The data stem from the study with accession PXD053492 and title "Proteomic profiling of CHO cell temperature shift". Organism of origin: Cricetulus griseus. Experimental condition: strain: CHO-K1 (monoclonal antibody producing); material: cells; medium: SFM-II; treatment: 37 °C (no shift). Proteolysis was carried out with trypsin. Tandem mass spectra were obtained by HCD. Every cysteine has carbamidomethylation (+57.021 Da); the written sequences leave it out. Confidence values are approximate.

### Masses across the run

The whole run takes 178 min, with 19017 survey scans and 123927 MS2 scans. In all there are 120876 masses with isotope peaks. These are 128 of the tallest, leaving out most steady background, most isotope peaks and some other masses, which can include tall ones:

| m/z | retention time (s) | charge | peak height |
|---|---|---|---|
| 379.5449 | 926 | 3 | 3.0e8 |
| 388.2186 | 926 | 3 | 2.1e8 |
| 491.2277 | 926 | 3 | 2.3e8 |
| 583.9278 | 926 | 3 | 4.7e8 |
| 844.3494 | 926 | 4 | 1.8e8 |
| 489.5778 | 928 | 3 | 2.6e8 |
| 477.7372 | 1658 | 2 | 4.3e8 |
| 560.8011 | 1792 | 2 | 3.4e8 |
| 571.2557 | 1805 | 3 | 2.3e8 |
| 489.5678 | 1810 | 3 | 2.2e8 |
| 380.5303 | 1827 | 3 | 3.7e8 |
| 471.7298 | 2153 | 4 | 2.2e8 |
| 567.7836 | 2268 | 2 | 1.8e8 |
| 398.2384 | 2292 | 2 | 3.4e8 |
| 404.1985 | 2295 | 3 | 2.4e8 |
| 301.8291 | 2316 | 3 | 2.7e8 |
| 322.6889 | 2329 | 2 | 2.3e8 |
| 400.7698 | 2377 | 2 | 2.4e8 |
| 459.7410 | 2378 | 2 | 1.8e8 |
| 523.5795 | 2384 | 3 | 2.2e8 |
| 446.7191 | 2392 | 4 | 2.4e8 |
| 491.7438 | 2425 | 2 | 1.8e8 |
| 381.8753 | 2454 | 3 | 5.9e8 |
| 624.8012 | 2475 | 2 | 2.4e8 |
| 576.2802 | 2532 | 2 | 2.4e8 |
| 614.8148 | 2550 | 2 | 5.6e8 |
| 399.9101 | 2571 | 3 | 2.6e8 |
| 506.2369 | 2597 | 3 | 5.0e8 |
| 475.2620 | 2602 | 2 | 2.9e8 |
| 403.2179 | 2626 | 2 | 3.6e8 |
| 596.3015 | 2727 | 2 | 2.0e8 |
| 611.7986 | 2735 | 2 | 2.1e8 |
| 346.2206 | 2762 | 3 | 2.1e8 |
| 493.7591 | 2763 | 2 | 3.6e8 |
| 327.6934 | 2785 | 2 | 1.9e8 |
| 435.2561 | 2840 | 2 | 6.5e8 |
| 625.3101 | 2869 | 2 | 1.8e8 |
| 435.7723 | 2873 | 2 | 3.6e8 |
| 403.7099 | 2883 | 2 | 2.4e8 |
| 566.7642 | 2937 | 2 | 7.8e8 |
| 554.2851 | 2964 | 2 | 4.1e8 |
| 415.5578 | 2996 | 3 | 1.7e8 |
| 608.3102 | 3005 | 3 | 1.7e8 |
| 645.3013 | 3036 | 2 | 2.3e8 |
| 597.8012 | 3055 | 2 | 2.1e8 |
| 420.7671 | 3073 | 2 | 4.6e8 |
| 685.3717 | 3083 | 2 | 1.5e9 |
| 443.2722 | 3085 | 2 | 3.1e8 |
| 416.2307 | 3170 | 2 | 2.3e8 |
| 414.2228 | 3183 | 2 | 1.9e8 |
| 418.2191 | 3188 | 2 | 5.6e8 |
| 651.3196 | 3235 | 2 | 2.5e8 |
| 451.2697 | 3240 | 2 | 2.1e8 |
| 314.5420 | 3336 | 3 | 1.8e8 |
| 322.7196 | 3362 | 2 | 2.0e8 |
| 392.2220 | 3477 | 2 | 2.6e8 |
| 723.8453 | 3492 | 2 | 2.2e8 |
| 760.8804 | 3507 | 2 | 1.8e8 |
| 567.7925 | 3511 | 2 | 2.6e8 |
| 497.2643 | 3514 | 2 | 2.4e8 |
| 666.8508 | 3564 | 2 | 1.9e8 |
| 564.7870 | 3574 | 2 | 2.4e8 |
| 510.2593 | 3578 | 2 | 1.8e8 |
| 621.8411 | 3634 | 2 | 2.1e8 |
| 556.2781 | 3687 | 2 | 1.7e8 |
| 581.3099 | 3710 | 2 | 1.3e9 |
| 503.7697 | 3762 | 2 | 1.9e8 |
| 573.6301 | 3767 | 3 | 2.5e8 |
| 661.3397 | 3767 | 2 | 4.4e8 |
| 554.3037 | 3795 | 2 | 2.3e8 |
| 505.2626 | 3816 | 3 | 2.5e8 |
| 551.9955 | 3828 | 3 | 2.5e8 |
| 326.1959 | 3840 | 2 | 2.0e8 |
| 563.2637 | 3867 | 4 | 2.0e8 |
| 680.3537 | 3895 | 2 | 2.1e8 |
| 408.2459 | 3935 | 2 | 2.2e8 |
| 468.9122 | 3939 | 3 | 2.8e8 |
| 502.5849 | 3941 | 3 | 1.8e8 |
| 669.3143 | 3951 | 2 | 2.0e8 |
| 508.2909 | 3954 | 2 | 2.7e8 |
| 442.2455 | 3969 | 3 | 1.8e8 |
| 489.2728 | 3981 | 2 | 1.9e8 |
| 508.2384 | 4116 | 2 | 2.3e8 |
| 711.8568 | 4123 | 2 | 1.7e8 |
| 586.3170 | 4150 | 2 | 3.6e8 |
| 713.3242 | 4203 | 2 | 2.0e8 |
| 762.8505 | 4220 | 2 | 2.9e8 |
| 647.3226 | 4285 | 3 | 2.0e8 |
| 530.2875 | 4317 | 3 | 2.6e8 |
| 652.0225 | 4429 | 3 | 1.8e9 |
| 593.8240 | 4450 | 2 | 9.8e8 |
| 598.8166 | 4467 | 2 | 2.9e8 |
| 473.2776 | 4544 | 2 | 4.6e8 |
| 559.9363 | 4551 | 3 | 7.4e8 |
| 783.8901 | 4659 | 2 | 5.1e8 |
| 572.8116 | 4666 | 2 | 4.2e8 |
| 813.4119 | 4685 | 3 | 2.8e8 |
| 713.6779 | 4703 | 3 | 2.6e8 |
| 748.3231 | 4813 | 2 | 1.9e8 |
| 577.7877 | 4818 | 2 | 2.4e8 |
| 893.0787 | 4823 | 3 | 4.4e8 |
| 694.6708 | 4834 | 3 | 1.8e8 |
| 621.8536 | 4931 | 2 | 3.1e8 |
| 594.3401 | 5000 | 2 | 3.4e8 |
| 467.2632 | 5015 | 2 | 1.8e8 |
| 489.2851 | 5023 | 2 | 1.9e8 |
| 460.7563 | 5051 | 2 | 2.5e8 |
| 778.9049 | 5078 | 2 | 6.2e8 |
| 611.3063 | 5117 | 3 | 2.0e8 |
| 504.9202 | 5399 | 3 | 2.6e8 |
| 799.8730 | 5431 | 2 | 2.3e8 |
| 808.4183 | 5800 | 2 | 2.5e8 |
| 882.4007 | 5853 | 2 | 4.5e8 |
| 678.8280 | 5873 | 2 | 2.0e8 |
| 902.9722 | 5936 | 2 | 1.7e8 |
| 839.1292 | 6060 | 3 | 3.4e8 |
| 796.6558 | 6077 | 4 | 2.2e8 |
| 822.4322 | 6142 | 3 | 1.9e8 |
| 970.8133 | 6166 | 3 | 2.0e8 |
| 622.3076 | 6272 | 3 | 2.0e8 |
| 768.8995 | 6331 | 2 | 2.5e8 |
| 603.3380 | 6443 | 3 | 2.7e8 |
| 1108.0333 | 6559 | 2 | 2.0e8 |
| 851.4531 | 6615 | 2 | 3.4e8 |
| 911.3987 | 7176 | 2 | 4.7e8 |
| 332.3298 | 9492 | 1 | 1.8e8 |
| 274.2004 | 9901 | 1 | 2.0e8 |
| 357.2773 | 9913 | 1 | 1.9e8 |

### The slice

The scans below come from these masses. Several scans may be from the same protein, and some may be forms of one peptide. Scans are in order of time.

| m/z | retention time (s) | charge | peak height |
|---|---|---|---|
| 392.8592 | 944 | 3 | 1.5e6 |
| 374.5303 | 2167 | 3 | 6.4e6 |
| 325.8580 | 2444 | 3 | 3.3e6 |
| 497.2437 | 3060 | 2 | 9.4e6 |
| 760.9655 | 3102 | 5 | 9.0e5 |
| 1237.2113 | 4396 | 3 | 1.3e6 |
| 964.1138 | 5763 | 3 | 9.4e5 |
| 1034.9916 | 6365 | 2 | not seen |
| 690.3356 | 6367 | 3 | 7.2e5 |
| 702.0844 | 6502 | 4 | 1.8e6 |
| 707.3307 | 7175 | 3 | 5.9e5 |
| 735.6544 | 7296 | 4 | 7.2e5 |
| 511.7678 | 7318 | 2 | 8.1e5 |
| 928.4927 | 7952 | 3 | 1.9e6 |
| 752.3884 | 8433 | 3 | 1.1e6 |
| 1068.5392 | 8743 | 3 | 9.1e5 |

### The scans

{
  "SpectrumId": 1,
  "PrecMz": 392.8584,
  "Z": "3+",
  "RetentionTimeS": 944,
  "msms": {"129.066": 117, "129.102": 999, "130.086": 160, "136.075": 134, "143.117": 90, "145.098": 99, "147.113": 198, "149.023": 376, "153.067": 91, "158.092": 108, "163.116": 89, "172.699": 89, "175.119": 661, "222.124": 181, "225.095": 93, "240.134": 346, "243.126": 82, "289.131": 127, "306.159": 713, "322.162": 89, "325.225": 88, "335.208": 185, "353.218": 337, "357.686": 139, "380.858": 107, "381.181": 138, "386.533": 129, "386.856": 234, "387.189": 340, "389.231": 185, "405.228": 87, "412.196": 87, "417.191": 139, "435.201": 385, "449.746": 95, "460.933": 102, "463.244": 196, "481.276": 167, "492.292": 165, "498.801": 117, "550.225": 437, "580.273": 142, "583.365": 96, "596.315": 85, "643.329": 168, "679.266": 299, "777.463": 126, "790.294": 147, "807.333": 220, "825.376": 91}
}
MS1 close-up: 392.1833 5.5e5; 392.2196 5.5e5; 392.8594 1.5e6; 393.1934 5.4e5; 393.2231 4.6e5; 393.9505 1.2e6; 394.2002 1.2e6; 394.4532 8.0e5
Marked peaks: 306.16 y2, 175.12 y1, 550.23 y4, 435.20 y3, 240.13 b2-NH3, 387.19 parent-NH3+++, 353.22 b3-NH3, 679.27 y5, 386.86 parent-H2O+++, 807.33 y6, 481.28 b4-NH3, 790.29 y6-NH3, 417.19 y3-H2O, 289.13 y2-NH3, 158.09 y1-NH3
Proposed sequence: QKLQEDEMR
How sure: very high
Source protein: UBX domain-containing protein 1 (LOC113830638, A0A061IF88)

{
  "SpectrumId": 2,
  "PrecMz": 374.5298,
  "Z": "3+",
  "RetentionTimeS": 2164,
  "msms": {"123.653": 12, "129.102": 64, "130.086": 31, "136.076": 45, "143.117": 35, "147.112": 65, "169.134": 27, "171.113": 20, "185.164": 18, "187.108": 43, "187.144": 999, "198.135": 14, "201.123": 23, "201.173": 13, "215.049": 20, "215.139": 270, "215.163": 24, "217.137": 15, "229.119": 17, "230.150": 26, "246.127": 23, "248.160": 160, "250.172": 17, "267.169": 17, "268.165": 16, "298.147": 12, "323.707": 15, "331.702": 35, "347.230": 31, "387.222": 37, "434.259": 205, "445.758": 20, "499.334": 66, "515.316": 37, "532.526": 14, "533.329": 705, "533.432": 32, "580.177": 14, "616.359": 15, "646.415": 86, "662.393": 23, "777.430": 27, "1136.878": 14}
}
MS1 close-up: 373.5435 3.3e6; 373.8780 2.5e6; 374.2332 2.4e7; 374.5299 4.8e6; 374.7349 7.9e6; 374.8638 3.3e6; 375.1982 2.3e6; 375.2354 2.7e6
Marked peaks: 499.33 y4, 147.11 y1, 129.10 y1-H2O, 136.08 Imm-Y, 331.70 y5++, 130.09 y1-NH3, 777.43 y6, 662.39 y5, 445.76 y7++, 250.17 y4++
Proposed sequence: ACLDYPVRK
How sure: high
Source protein: Pituitary tumor-transforming 1 interacting protein (Pttg1ip, G3H8Z6)
Likely interfering peptide: TLVSVTK, 2+, precursor 374.23. Ions: 215.14 b2, 248.16 y2, 347.23 y3, 434.26 y4, 533.33 y5, 646.42 y6

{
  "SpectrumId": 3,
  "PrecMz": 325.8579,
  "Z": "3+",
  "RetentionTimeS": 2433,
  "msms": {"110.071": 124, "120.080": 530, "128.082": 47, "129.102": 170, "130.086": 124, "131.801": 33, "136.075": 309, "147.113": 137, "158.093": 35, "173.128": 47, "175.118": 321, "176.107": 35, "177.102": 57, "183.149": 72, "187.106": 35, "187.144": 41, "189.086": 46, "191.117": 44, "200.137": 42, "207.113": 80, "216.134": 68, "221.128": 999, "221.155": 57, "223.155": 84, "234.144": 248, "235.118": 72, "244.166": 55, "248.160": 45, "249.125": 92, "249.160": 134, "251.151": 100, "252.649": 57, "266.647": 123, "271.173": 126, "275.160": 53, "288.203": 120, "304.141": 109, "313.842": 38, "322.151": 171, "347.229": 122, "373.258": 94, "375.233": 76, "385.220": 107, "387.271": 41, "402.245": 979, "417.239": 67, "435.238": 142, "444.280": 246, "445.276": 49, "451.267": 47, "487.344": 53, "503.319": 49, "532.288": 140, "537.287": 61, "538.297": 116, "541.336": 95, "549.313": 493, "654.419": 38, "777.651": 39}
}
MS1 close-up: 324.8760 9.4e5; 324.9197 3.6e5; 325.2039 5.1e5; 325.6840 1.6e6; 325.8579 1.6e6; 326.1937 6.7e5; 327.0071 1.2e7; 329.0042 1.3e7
Marked peaks: 234.14 y2, 444.28 y4, 322.15 b3, 129.10 y1-H2O, 435.24 b4, 532.29 b5, 147.11 y1, 271.17 y5++, 110.07 Imm-H, 130.09 y1-NH3, 266.65 b5++, 347.23 y3, 304.14 b3-H2O, 541.34 y5, 216.13 y2-H2O, 654.42 y6
Proposed sequence: SPHLPPLSK
How sure: very high
Source protein: OCIA domain containing 2 (Ociad2, G3IEB3)

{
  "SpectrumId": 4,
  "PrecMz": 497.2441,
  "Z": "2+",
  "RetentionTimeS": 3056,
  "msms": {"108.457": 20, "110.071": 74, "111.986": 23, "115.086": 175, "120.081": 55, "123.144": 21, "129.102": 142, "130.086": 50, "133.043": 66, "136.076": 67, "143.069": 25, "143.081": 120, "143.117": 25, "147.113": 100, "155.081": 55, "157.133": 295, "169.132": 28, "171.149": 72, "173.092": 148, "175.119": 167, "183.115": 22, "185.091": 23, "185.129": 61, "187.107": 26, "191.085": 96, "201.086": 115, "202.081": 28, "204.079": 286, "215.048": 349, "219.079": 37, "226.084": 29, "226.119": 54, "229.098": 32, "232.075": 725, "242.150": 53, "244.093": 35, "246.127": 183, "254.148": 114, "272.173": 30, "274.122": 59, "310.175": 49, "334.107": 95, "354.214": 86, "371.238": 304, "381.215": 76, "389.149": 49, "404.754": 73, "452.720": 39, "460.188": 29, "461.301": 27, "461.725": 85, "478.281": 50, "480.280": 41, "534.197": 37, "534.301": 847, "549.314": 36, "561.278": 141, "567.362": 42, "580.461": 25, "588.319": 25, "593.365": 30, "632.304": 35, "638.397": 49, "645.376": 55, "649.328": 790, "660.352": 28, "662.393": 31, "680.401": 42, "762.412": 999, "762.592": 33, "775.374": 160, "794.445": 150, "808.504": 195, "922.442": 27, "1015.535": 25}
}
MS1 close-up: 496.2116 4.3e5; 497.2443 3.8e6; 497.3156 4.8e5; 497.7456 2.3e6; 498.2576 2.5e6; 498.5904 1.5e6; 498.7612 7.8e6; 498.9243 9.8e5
Relative to scan 2, this peptide measures about 128.09 Da lighter. Shifted by that mass: scan 2's y4 to 371.24 (y3 here), y5 to 534.30 (y4 here), y6 to 649.33 (y5 here).
Marked peaks: 762.41 y6, 534.30 y4, 649.33 y5, 232.08 b2, 371.24 y3, 204.08 a2, 246.13 int(CL-CO), 175.12 y1, 354.21 y3-NH3, 461.73 y7++, 136.08 Imm-Y, 133.04 Imm-C(cam), 274.12 int(CL), 389.15 int(CLD), 452.72 y7-H2O++, 632.30 y5-NH3, 460.19 b4, 922.44 y7
Proposed sequence: ACLDYPVR
How sure: very high
Source protein: Pituitary tumor-transforming 1 interacting protein (Pttg1ip, G3H8Z6)

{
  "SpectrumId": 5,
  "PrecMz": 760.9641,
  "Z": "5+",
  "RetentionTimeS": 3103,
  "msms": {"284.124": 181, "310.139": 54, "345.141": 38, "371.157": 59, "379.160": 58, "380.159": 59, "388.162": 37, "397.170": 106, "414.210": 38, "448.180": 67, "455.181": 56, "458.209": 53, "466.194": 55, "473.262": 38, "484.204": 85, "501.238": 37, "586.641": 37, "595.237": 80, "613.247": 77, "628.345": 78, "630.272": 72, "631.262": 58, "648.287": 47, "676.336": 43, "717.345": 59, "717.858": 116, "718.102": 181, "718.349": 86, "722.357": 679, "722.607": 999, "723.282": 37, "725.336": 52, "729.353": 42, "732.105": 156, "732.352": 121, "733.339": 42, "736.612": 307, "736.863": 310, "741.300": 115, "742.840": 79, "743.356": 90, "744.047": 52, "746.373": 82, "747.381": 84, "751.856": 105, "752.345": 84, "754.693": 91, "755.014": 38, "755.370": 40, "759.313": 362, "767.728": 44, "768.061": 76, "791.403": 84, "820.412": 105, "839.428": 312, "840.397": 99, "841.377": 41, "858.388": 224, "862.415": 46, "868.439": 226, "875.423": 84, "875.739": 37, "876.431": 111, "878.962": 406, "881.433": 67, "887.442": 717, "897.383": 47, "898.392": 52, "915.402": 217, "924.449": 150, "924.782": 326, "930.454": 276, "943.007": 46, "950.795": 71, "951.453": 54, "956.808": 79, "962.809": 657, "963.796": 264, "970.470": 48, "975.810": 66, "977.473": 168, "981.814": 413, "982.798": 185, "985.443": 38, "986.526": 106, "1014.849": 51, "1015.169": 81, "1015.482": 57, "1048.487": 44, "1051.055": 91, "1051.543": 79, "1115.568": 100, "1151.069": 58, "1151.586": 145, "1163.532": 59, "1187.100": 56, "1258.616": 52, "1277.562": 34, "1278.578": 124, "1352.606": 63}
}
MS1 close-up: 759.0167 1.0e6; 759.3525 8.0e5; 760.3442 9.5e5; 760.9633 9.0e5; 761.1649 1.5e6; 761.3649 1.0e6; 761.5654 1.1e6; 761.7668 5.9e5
Marked peaks: 887.44 y24+++, 962.81 y26+++, 981.81 y27+++, 878.96 y14++, 759.31 b7, 839.43 y22+++, 930.45 y25+++, 868.44 y23+++, 858.39 b8, 915.40 b9, 284.12 int(GPE), 741.30 b7-H2O, 397.17 b4-H2O, 986.53 y16++, 820.41 y21+++, 1115.57 y18++, 1051.06 y17++, 484.20 b5-H2O, 791.40 y20+++, 613.25 b6-H2O, 768.06 y19+++ 13C, 630.27 int(PTSSEQ), 717.35 y11++, 371.16 int(PEGS), 631.26 b6, 1151.07 y19++, 310.14 b3-H2O, 744.05 y18+++, 898.39 b9-NH3, 1258.62 y22++, 1014.85 y28+++, 897.38 b9-H2O, 943.01 y15++, 767.73 y19+++, 345.14 int(SEQ), 473.26 y7++, 414.21 int(ERQ)
Proposed sequence: EPTSSEQVGPEGSGSAAEESKPILTEEERQEQTKR
How sure: high
Source protein: UBX domain-containing protein 1 (LOC113830638, A0A061IF88)

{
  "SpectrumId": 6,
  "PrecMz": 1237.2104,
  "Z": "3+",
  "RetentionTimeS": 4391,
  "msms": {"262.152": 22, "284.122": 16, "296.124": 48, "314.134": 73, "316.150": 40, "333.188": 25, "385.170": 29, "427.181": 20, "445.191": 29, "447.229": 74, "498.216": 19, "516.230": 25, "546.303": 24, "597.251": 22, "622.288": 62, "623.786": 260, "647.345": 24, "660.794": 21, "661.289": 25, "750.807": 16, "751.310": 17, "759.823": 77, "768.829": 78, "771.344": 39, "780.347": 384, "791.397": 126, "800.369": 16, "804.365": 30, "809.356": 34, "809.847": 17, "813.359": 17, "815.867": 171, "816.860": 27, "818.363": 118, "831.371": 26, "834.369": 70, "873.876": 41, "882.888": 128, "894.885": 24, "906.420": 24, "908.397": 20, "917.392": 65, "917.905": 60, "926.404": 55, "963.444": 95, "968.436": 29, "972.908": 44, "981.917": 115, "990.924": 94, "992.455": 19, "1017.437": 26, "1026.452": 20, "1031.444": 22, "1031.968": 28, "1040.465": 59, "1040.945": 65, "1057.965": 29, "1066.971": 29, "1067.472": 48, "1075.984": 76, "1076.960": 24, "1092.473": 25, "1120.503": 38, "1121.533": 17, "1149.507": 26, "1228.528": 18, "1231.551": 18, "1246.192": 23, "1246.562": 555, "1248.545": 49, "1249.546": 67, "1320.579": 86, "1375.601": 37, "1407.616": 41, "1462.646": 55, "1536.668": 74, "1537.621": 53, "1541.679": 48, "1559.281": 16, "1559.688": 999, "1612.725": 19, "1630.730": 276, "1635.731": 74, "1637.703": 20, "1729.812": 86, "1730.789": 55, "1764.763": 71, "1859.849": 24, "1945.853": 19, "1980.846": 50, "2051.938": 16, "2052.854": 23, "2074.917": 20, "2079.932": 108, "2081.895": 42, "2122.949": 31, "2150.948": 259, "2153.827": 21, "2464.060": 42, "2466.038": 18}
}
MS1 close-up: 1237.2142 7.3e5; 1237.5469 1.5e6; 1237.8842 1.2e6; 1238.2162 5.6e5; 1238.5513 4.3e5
Marked peaks: 1559.69 y16, 1246.56 y13, 780.35 y16++, 1630.73 y17, 623.79 y13++, 2150.95 b21, 815.87 y17++, 882.89 b17++, 791.40 y8, 818.36 b16++, 981.92 b19-H2O++, 2079.93 b20, 963.44 y10, 990.92 b19++, 1729.81 y18, 1320.58 b13, 768.83 b15++, 759.82 b15-H2O++, 1075.98 b21++, 447.23 y4, 1635.73 b16, 1536.67 b15, 314.13 int(PSE), 1764.76 b17, 834.37 b8, 1249.55 b12, 917.39 b18-H2O++, 622.29 b6, 917.91 b18-NH3++, 1040.47 b20++, 926.40 b18++, 1462.65 y15, 1980.85 b19, 1067.47 b21-NH3++, 296.12 int(PSE-H2O), 1541.68 y16-H2O, 2464.06 b24, 1407.62 b14, 873.88 b17-H2O++, 316.15 int(SEV), 771.34 y16-H2O++, 1120.50 b11, 1375.60 y14, 809.36 b16-H2O++, 2122.95 a21, 445.19 int(SEVE), 385.17 int(APSE), 1066.97 b21-H2O++, 1149.51 y12, 333.19 y3, 1092.47 y11, 546.30 y5, 647.35 y6, 906.42 y9, 1031.44 b20-H2O++, 597.25 int(PSEPGE), 262.15 y2, 660.79 b13++, 2074.92 y21, 1612.73 y17-H2O, 1945.85 y20, 992.46 b10, 1231.55 parent-NH3+++, 809.85 b16-NH3++, 284.12 int(EPG)
Proposed sequence: SSSFGRPDGTQEASEVESEVAPSEPGEGDGSTVNASR
How sure: very high
Source protein: ATP-dependent RNA helicase DHX30 (Dhx30, A0A8C2M596)

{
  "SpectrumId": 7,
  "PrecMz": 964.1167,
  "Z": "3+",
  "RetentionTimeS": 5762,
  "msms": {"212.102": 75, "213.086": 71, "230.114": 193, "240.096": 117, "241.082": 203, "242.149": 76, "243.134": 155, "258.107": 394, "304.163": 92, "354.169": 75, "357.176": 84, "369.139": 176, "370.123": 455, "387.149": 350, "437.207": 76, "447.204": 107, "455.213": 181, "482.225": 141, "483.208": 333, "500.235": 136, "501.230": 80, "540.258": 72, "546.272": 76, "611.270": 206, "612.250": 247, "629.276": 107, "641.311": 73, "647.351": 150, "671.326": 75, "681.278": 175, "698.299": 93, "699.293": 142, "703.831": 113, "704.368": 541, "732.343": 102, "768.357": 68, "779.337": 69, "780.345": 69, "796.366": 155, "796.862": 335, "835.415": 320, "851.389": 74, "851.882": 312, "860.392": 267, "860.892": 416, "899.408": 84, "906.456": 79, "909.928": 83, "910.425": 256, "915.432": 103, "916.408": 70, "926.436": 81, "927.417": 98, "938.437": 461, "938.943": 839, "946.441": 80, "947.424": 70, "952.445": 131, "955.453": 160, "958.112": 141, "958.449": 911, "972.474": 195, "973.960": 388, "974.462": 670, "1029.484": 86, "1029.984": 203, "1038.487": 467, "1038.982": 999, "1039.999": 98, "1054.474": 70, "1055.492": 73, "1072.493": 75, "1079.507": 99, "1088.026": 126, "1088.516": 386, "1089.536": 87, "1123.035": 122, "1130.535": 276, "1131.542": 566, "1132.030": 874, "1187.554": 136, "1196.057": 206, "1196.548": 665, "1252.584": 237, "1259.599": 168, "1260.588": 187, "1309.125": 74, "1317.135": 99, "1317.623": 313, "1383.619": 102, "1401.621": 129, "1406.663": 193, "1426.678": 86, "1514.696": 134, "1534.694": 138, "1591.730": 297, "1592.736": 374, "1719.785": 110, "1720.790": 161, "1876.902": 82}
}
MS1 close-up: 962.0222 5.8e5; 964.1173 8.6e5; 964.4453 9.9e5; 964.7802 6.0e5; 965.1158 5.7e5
Marked peaks: 1038.98 y20++ 13C, 958.45 parent-NH3+++, 938.94 y18++ 13C, 974.46 y19++ 13C, 1131.54 y22++, 704.37 y6, 1038.49 y20++, 938.44 y18++, 370.12 b3-NH3, 860.89 y16++ 13C, 258.11 b2, 973.96 y19++, 1592.74 y15 13C, 387.15 b3, 483.21 b4-NH3, 835.42 y7, 851.88 y16-NH3++, 1591.73 y15, 1130.54 y10, 860.39 y16++, 612.25 b5-NH3, 1252.58 y24++, 611.27 b5-H2O, 1196.06 y23++, 241.08 b2-NH3, 1029.98 y20-NH3++, 972.47 y8, 230.11 a2, 1406.66 y12, 369.14 b3-H2O, 1259.60 y11, 1720.79 y16 13C, 955.45 y8-NH3, 796.37 y15++, 243.13 int(EL), 647.35 y5, 699.29 b6-NH3, 958.11 parent-H2O+++, 482.23 b4-H2O, 1534.69 y14, 1187.55 y23-NH3++, 500.24 b4, 1088.03 y21++, 1123.04 y22-NH3++, 240.10 b2-H2O, 703.83 y12++, 1719.79 y16, 629.28 b5, 1317.14 y25++, 1079.51 y21-NH3++, 698.30 b6-H2O, 304.16 y2, 1029.48 y20-H2O++, 357.18 int(VEAG), 909.93 y17++, 1072.49 b10, 851.39 y16-H2O++, 1055.49 y9-H2O, 1054.47 b10-H2O
Proposed sequence: QEELESVEAGVQGGAFEGTHMGPFVER
How sure: very high
Source protein: EH domain-containing protein 2 isoform X2 (LOC100764187, A0A8C2QKU1)

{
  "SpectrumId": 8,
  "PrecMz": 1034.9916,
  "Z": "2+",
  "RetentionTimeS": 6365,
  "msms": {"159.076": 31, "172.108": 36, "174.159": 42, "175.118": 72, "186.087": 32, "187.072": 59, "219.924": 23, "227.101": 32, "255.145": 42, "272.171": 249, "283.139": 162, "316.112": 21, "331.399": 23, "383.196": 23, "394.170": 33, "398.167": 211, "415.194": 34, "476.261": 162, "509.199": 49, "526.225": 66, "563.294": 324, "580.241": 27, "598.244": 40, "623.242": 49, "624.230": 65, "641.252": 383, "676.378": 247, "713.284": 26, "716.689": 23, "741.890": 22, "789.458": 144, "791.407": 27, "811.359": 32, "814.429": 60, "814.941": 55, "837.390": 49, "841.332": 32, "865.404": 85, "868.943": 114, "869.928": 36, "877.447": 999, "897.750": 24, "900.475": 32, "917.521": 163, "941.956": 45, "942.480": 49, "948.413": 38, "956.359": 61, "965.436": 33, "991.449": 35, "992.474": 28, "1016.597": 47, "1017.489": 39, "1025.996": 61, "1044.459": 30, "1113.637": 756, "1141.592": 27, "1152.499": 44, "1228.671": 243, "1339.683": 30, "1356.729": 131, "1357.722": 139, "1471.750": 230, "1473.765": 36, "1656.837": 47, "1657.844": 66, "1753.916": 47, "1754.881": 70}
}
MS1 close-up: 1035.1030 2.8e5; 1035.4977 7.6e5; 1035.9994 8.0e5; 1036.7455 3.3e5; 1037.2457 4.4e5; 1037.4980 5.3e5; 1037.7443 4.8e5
Marked peaks: 877.45 y16++, 1113.64 y10, 641.25 int(PGQDQD), 563.29 y5, 272.17 y2, 676.38 y6, 1228.67 y11, 1471.75 y13, 398.17 int(PGQD), 917.52 y8, 283.14 int(PGQ), 476.26 y4, 789.46 y7, 1357.72 y12 13C, 1356.73 y12, 868.94 y16-NH3++, 175.12 y1, 526.23 int(PGQDQ), 1657.84 y15 13C, 1026.00 parent-H2O++, 956.36 b9, 187.07 b2, 1656.84 y15, 1016.60 y9, 941.96 y17++, 1152.50 b11, 255.15 y2-NH3, 598.24 b6, 841.33 b8, 227.10 int(EP), 186.09 int(GQ), 159.08 a2, 1339.68 y12-NH3, 580.24 b6-H2O, 791.41 y14-H2O++, 713.28 b7, 316.11 b3
Proposed sequence: GEEPGQDQDPVQLLSGFPR
How sure: high
Source protein: UBX domain-containing protein 1 (LOC113830638, A0A061IF88)

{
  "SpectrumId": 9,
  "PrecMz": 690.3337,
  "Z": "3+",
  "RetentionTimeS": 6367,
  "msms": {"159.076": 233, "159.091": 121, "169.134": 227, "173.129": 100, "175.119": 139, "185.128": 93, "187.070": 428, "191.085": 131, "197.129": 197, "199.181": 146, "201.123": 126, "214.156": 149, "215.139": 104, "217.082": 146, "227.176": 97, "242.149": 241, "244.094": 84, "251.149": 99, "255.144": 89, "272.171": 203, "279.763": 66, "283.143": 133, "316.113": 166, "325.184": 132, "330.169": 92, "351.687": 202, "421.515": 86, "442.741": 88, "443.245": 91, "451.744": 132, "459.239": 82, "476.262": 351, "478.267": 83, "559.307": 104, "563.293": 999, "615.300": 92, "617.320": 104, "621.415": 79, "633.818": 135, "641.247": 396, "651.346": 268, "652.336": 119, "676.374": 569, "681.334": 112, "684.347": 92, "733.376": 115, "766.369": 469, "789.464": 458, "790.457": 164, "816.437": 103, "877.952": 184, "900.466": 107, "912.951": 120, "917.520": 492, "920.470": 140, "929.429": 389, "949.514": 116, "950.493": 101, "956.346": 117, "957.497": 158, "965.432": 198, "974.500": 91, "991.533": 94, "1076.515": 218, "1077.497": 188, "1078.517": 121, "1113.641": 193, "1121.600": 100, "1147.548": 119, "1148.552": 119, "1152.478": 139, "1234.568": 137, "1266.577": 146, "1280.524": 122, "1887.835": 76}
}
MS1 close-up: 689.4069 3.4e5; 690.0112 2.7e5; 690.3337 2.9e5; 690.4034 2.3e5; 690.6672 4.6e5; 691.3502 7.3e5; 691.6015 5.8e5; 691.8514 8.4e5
The same neutral mass as scan 8, at another charge and at about the same time. Recurring here: scan 8's y1, y2, y4, y5, y6, y7, y8 and y10.
Marked peaks: 563.29 y5, 676.37 y6, 917.52 y8, 789.46 y7, 187.07 b2, 641.25 int(PGQDQD), 476.26 y4, 159.08 a2, 272.17 y2, 1113.64 y10, 316.11 b3, 175.12 y1, 1152.48 b11, 325.18 int(PVQ), 1280.52 b12, 956.35 b9, 255.14 y2-NH3, 459.24 y4-NH3
Proposed sequence: GEEPGQDQDPVQLLSGFPR
How sure: very high
Source protein: UBX domain-containing protein 1 (LOC113830638, A0A061IF88)

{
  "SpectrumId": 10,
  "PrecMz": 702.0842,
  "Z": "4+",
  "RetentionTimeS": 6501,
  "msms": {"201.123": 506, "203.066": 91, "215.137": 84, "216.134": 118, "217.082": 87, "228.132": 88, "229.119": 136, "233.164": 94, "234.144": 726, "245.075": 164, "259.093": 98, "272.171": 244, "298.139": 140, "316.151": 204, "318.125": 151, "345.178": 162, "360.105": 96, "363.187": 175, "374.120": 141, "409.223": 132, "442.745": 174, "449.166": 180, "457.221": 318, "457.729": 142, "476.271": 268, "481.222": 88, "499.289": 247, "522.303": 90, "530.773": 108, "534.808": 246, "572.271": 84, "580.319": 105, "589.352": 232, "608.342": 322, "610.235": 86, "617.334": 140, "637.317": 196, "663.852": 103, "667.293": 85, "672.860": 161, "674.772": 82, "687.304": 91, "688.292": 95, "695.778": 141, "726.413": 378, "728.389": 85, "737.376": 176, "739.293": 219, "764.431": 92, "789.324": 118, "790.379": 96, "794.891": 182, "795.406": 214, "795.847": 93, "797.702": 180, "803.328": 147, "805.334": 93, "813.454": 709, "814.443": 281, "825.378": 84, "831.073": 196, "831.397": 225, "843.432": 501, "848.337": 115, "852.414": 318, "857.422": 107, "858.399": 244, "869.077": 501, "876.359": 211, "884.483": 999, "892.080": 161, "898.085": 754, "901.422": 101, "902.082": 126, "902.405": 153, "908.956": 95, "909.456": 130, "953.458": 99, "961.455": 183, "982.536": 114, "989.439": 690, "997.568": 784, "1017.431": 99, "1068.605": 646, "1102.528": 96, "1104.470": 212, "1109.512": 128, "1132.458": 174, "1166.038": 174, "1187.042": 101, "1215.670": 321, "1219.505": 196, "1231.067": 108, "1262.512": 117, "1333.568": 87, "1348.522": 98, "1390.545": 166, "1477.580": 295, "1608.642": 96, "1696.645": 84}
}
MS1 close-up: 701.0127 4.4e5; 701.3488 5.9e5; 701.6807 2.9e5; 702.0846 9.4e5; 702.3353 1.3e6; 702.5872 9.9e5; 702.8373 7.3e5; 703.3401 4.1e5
Marked peaks: 884.48 y8, 997.57 y9, 898.09 y24+++, 234.14 y2, 813.45 y7, 989.44 b9, 1068.61 y10, 201.12 b2, 869.08 y23+++, 726.41 y6, 608.34 y11++, 1215.67 y11, 852.41 y15++, 476.27 y4, 499.29 y9++, 534.81 y10++, 858.40 b8, 589.35 y5, 316.15 b3, 794.89 y14++, 797.70 y21+++, 737.38 y13++, 363.19 y3, 442.75 y8++, 245.08 int(DE), 345.18 y3-H2O, 672.86 y12++, 374.12 int(DEE), 298.14 b3-H2O, 229.12 int(LD), 909.46 y16++ 13C, 216.13 y2-H2O, 663.85 y12-H2O++, 1187.04 y21-H2O++, 259.09 int(EE), 1102.53 b10, 360.11 int(DDE), 908.96 y16++, 795.85 b14++, 203.07 int(SD), 217.08 int(ES), 728.39 y13-H2O++
Proposed sequence: LSDVDRDGMLDDEEFALASHLIESK
How sure: very high
Source protein: EH domain-containing protein 2 isoform X2 (LOC100764187, A0A8C2QKU1)

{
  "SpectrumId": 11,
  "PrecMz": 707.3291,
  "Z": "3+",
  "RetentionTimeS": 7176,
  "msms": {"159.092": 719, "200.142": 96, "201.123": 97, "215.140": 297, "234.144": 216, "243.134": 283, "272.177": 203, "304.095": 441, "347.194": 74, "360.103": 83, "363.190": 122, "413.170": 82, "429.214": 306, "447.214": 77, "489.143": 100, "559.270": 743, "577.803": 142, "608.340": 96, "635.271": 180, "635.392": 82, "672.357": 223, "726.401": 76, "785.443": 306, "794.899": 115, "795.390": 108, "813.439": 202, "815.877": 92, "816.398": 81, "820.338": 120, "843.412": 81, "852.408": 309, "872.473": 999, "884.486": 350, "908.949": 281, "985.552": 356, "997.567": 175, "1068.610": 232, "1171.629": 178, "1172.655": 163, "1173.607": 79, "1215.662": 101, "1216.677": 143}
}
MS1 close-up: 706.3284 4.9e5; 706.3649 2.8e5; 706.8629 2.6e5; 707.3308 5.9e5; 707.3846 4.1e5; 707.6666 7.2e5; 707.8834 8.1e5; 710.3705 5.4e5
Against scan 10, this peptide measures about 685.34 Da lighter. The peaks in common include that scan's y8, y9, y10, y11, y11++, y14++, y15++ and y16++. Moved by the same mass: that scan's b9 to 304.10 (b3 here).
Marked peaks: 304.10 b3, 884.49 y8, 852.41 y15++, 908.95 y16++, 1068.61 y10, 234.14 y2, 813.44 y7, 997.57 y9, 363.19 y3, 794.90 y14++, 1215.66 y11, 489.14 int(DDEE), 608.34 y11++, 360.10 int(DDE), 843.41 y15-H2O++, 726.40 y6
Proposed sequence: DGMLDDEEFALASHLIESK
How sure: very high
Source protein: EH domain-containing protein 2 isoform X2 (LOC100764187, A0A8C2QKU1)

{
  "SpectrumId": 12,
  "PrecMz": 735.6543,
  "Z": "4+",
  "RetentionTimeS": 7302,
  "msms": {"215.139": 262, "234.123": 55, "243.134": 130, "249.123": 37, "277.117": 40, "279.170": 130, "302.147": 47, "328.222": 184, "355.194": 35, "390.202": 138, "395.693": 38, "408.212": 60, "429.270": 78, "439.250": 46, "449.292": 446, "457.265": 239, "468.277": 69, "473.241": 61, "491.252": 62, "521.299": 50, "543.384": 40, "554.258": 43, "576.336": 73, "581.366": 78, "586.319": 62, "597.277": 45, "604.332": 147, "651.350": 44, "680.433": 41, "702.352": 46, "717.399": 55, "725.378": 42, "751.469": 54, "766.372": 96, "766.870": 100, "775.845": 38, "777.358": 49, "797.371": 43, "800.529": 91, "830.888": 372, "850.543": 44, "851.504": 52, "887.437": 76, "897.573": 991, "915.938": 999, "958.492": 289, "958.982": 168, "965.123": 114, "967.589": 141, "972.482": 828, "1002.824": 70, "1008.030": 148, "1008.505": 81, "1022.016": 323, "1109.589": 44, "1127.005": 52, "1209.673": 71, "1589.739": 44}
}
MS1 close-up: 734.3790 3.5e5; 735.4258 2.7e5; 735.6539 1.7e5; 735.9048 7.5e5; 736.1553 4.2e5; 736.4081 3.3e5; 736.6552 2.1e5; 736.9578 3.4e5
Marked peaks: 915.94 b16++, 897.57 y9, 972.48 b17++, 449.29 y9++, 830.89 b14++, 1022.02 b18++, 215.14 int(EL-CO), 243.13 int(EL), 766.87 b13++ 13C, 766.37 b13++, 800.53 y8, 581.37 int(PSAVLI), 887.44 b15++, 777.36 b7, 702.35 b12++, 597.28 b10++, 554.26 b14+++, 543.38 y5, 355.19 int(VPSA)
Proposed sequence: RAFSEADMERPLQELGLVPSAVLIVAK
How sure: high
Source protein: UBX domain-containing protein 1 (LOC113830638, A0A061IF88)

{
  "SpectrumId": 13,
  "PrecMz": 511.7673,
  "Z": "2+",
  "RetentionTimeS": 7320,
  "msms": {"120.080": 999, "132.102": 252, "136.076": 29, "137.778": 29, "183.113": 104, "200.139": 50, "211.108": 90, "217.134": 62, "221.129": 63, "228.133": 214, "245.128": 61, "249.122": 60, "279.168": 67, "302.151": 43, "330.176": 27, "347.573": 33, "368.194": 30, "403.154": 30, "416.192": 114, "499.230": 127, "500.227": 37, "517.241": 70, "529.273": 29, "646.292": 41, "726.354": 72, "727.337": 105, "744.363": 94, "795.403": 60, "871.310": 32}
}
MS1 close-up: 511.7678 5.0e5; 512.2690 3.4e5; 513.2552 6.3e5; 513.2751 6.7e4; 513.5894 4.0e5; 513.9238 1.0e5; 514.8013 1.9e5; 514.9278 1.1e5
Marked peaks: 120.08 Imm-F, 132.10 y1, 228.13 b2, 416.19 int(NPFG), 727.34 b7-NH3, 744.36 b7, 211.11 b2-NH3, 726.35 b7-H2O, 517.24 int(PFGNT), 279.17 y2, 221.13 int(TF-CO), 217.13 int(PF-CO), 245.13 int(PF), 795.40 y7, 249.12 int(TF), 200.14 a2, 302.15 int(PFG), 529.27 b5
Proposed sequence: LNPFGNTFL
How sure: very high
Source protein: EH domain-containing protein 2 isoform X2 (LOC100764187, A0A8C2QKU1)

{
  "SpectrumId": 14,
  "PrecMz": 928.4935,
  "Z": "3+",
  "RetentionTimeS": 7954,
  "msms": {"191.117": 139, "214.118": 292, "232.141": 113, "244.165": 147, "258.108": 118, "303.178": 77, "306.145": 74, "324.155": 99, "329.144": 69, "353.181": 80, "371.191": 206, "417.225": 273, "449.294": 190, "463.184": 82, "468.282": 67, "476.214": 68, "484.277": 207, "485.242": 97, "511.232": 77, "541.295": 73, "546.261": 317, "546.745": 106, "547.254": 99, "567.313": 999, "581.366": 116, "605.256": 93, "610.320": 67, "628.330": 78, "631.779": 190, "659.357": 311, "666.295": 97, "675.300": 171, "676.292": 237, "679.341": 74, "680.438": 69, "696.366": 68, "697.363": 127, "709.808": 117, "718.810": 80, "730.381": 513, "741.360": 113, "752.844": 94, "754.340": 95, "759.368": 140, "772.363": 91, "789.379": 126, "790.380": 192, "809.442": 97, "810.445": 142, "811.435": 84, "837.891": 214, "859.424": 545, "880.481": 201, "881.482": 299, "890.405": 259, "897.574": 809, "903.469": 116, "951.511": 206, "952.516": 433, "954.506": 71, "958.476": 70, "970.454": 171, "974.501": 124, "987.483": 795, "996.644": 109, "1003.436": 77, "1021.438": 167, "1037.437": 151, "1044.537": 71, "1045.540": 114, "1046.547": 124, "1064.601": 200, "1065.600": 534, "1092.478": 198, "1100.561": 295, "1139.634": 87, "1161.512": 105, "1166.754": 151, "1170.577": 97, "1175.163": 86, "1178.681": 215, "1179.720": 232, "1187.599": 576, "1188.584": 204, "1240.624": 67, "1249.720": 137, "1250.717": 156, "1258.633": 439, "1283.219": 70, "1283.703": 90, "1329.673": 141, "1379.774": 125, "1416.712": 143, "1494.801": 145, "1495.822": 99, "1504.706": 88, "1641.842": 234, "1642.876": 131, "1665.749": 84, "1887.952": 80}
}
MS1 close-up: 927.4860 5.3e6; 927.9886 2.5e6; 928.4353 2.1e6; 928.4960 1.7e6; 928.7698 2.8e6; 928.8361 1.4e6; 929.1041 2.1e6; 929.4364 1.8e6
Relative to scan 12, the neutral mass is about 156.13 Da lighter. Shared peaks include scan 12's y9 and y9++. Moved by the same mass, divided by the ion's charge: that scan's b16++ to 837.89 (b15++ here).
Marked peaks: 897.57 y9, 837.89 b15++, 449.29 y9++, 1037.44 b9, 1166.75 y12, 191.12 a2, 996.64 y10, 752.84 b13++, 1283.70 b24++, 1139.63 y21++, 1175.16 y22++, 306.15 b3, 1283.22 y24++
Proposed sequence: AFSEADMERPLQELGLVPSAVLIVAK
How sure: high
Source protein: UBX domain-containing protein 1 (LOC113830638, A0A061IF88)
Likely interfering peptide: PSSVLGSMMMASTSSAASLQEALENAGR, 3+, precursor 928.44. Ions: 232.14 y2, 303.18 y3, 371.19 b4, 484.28 b5, 541.30 b6, 546.26 y5, 628.33 b7, 730.38 y7, 759.37 b8, 859.42 y8, 987.48 y9, 1187.60 y11, 1258.63 y12, 1329.67 y13, 1416.71 y14

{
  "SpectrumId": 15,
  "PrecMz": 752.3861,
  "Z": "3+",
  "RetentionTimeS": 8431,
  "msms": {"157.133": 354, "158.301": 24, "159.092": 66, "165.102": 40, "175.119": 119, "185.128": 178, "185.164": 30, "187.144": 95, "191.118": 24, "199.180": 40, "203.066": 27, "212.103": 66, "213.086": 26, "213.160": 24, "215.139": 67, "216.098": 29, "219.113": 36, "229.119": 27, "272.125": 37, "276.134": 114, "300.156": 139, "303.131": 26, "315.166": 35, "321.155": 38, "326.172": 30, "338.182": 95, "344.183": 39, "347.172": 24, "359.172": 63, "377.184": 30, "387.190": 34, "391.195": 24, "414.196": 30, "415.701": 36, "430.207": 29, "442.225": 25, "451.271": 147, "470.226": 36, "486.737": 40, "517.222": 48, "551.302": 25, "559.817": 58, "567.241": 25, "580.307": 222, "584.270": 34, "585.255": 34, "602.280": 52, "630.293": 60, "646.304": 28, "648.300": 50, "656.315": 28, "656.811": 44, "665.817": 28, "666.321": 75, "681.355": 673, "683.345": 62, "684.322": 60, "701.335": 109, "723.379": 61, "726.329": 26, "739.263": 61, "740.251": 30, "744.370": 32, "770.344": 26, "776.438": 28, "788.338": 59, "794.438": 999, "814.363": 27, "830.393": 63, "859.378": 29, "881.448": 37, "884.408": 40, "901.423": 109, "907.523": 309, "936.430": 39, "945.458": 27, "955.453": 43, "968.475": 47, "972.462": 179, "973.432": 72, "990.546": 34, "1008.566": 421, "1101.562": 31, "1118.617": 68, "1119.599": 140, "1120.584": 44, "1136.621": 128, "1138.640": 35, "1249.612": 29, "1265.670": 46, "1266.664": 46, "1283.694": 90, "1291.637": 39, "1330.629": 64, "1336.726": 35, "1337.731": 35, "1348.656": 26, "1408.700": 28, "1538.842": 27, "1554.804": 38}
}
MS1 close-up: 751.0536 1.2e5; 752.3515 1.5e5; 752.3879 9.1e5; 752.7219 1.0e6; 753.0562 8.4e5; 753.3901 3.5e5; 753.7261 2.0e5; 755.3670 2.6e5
Marked peaks: 794.44 y6, 681.36 y5, 1008.57 y8, 157.13 a2, 907.52 y7, 580.31 y4, 972.46 b10, 185.13 b2, 451.27 y3, 1119.60 y9-NH3, 300.16 b3, 1136.62 y9, 175.12 y1, 276.13 int(FQ), 701.34 b7, 901.42 b9, 338.18 y2, 187.14 int(TI-CO), 1283.69 y10, 1118.62 y9-H2O, 215.14 int(TI), 1330.63 b13-H2O, 359.17 int(FQT-H2O), 830.39 b8, 683.35 b7-H2O, 684.32 b7-NH3, 559.82 y9-H2O++, 602.28 b6, 1266.66 y10-NH3, 1265.67 y10-H2O, 884.41 b9-NH3, 344.18 int(LTE), 1554.80 y13, 321.16 y2-NH3, 272.13 int(EAA), 470.23 b5-H2O, 219.11 int(AF), 315.17 int(TNV), 1337.73 y11-H2O 13C, 1336.73 y11-H2O, 585.26 b6-NH3, 584.27 b6-H2O, 990.55 y8-H2O, 387.19 b4, 414.20 int(NVEA), 326.17 int(LTE-H2O), 377.18 int(FQT), 216.10 int(TN), 776.44 y6-H2O, 203.07 int(DS), 229.12 int(LD), 303.13 int(STN), 1348.66 b13, 191.12 int(AF-CO), 347.17 int(AFQ)
Proposed sequence: ALDSTNVEAAFQTILTEIYR
How sure: very high
Source protein: a variant or close relative of E3 ubiquitin-protein ligase MARCHF2 (H671_5g13701, A0A061I041)

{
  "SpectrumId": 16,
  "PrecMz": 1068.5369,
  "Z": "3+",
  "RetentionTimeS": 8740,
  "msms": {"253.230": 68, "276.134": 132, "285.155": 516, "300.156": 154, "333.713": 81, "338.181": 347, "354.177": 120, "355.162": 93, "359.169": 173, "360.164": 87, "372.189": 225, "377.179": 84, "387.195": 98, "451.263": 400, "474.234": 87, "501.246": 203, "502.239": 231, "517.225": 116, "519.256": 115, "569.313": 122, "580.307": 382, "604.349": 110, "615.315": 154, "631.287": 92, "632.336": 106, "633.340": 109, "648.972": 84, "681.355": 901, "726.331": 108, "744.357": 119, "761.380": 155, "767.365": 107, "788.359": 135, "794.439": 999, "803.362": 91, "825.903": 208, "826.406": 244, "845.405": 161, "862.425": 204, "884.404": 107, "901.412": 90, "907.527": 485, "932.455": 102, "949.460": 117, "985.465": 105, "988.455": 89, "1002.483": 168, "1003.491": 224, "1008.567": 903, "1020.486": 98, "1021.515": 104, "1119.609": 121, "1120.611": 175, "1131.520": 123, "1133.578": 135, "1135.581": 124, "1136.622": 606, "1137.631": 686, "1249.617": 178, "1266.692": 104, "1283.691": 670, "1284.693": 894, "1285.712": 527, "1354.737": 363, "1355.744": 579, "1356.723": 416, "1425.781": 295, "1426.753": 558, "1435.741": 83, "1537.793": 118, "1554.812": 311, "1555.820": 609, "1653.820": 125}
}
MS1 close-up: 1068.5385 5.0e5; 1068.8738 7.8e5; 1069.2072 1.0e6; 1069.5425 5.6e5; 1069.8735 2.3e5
Compared with scan 15, this peptide measures about 948.45 Da heavier. Shared peaks include scan 15's y4, y5, y6, y7, y8, y9, y10 and y13. Shifted by that mass: that scan's b2 to 1133.58 (b11 here).
Marked peaks: 794.44 y6, 1008.57 y8, 681.36 y5, 1284.69 y10 13C, 1137.63 y9 13C, 1283.69 y10, 1136.62 y9, 1355.74 y11 13C, 285.16 b3, 907.53 y7, 451.26 y3, 580.31 y4, 1354.74 y11, 338.18 y2, 1554.81 y13, 1425.78 y12, 372.19 b4, 862.43 b8, 501.25 b5-H2O, 359.17 int(FQT-H2O), 1002.48 b10-H2O, 845.41 b8-NH3, 761.38 b7, 300.16 int(ALD), 615.32 b6-NH3, 1133.58 b11, 276.13 int(FQ), 1119.61 y9-NH3, 354.18 b4-H2O, 744.36 b7-NH3, 1537.79 y13-NH3, 949.46 b9, 519.26 b5, 633.34 y10-H2O++, 632.34 b6, 1020.49 b10, 355.16 b4-NH3, 377.18 int(FQT)
Proposed sequence: NGLSFIETSALDSTNVEAAFQTILTEIYR
How sure: very high
Source protein: a variant or close relative of E3 ubiquitin-protein ligase MARCHF2 (H671_5g13701, A0A061I041)

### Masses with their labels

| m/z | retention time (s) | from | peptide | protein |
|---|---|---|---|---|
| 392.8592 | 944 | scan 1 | QKLQEDEMR | UBX domain-containing protein 1 (A0A061IF88) |
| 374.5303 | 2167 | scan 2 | ACLDYPVRK | Pttg1ip |
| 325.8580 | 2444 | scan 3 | SPHLPPLSK | Ociad2 |
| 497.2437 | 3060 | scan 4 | ACLDYPVR | Pttg1ip |
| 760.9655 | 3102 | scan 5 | EPTSSEQVGPEGSGSAAEESKPILTEEERQEQTKR | UBX domain-containing protein 1 (A0A061IF88) |
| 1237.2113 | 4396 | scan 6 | SSSFGRPDGTQEASEVESEVAPSEPGEGDGSTVNASR | Dhx30 |
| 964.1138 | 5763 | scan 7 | QEELESVEAGVQGGAFEGTHMGPFVER | EH domain-containing protein 2 isoform X2 (A0A8C2QKU1) |
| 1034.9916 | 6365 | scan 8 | GEEPGQDQDPVQLLSGFPR | UBX domain-containing protein 1 (A0A061IF88) |
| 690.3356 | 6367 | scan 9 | GEEPGQDQDPVQLLSGFPR | UBX domain-containing protein 1 (A0A061IF88) |
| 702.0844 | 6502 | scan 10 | LSDVDRDGMLDDEEFALASHLIESK | EH domain-containing protein 2 isoform X2 (A0A8C2QKU1) |
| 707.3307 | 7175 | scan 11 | DGMLDDEEFALASHLIESK | EH domain-containing protein 2 isoform X2 (A0A8C2QKU1) |
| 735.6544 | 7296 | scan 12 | RAFSEADMERPLQELGLVPSAVLIVAK | UBX domain-containing protein 1 (A0A061IF88) |
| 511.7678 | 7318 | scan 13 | LNPFGNTFL | EH domain-containing protein 2 isoform X2 (A0A8C2QKU1) |
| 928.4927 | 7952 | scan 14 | AFSEADMERPLQELGLVPSAVLIVAK | UBX domain-containing protein 1 (A0A061IF88) |
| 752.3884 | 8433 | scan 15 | ALDSTNVEAAFQTILTEIYR | a variant or close relative of E3 ubiquitin-protein ligase MARCHF2 (A0A061I041) |
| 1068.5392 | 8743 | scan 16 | NGLSFIETSALDSTNVEAAFQTILTEIYR | a variant or close relative of E3 ubiquitin-protein ligase MARCHF2 (A0A061I041) |

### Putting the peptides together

- Scans 1, 5, 8, 9, 12 and 14: 5 peptides of UBX domain-containing protein 1 (LOC113830638, A0A061IF88). These scans cover residues 63-97, 136-144 and 248-293 of its 297 residues.
- Scans 2 and 4: 2 peptides of Pituitary tumor-transforming 1 interacting protein (Pttg1ip, G3H8Z6). These scans cover residues 62-70 of its 175 residues.
- Scans 7, 10, 11 and 13: 4 peptides of EH domain-containing protein 2 isoform X2 (LOC100764187, A0A8C2QKU1). These scans cover residues 125-133, 399-425 and 492-516 of its 543 residues.
- Scans 15 and 16: 2 peptides of E3 ubiquitin-protein ligase MARCHF2 (H671_5g13701, A0A061I041) or of its close relatives.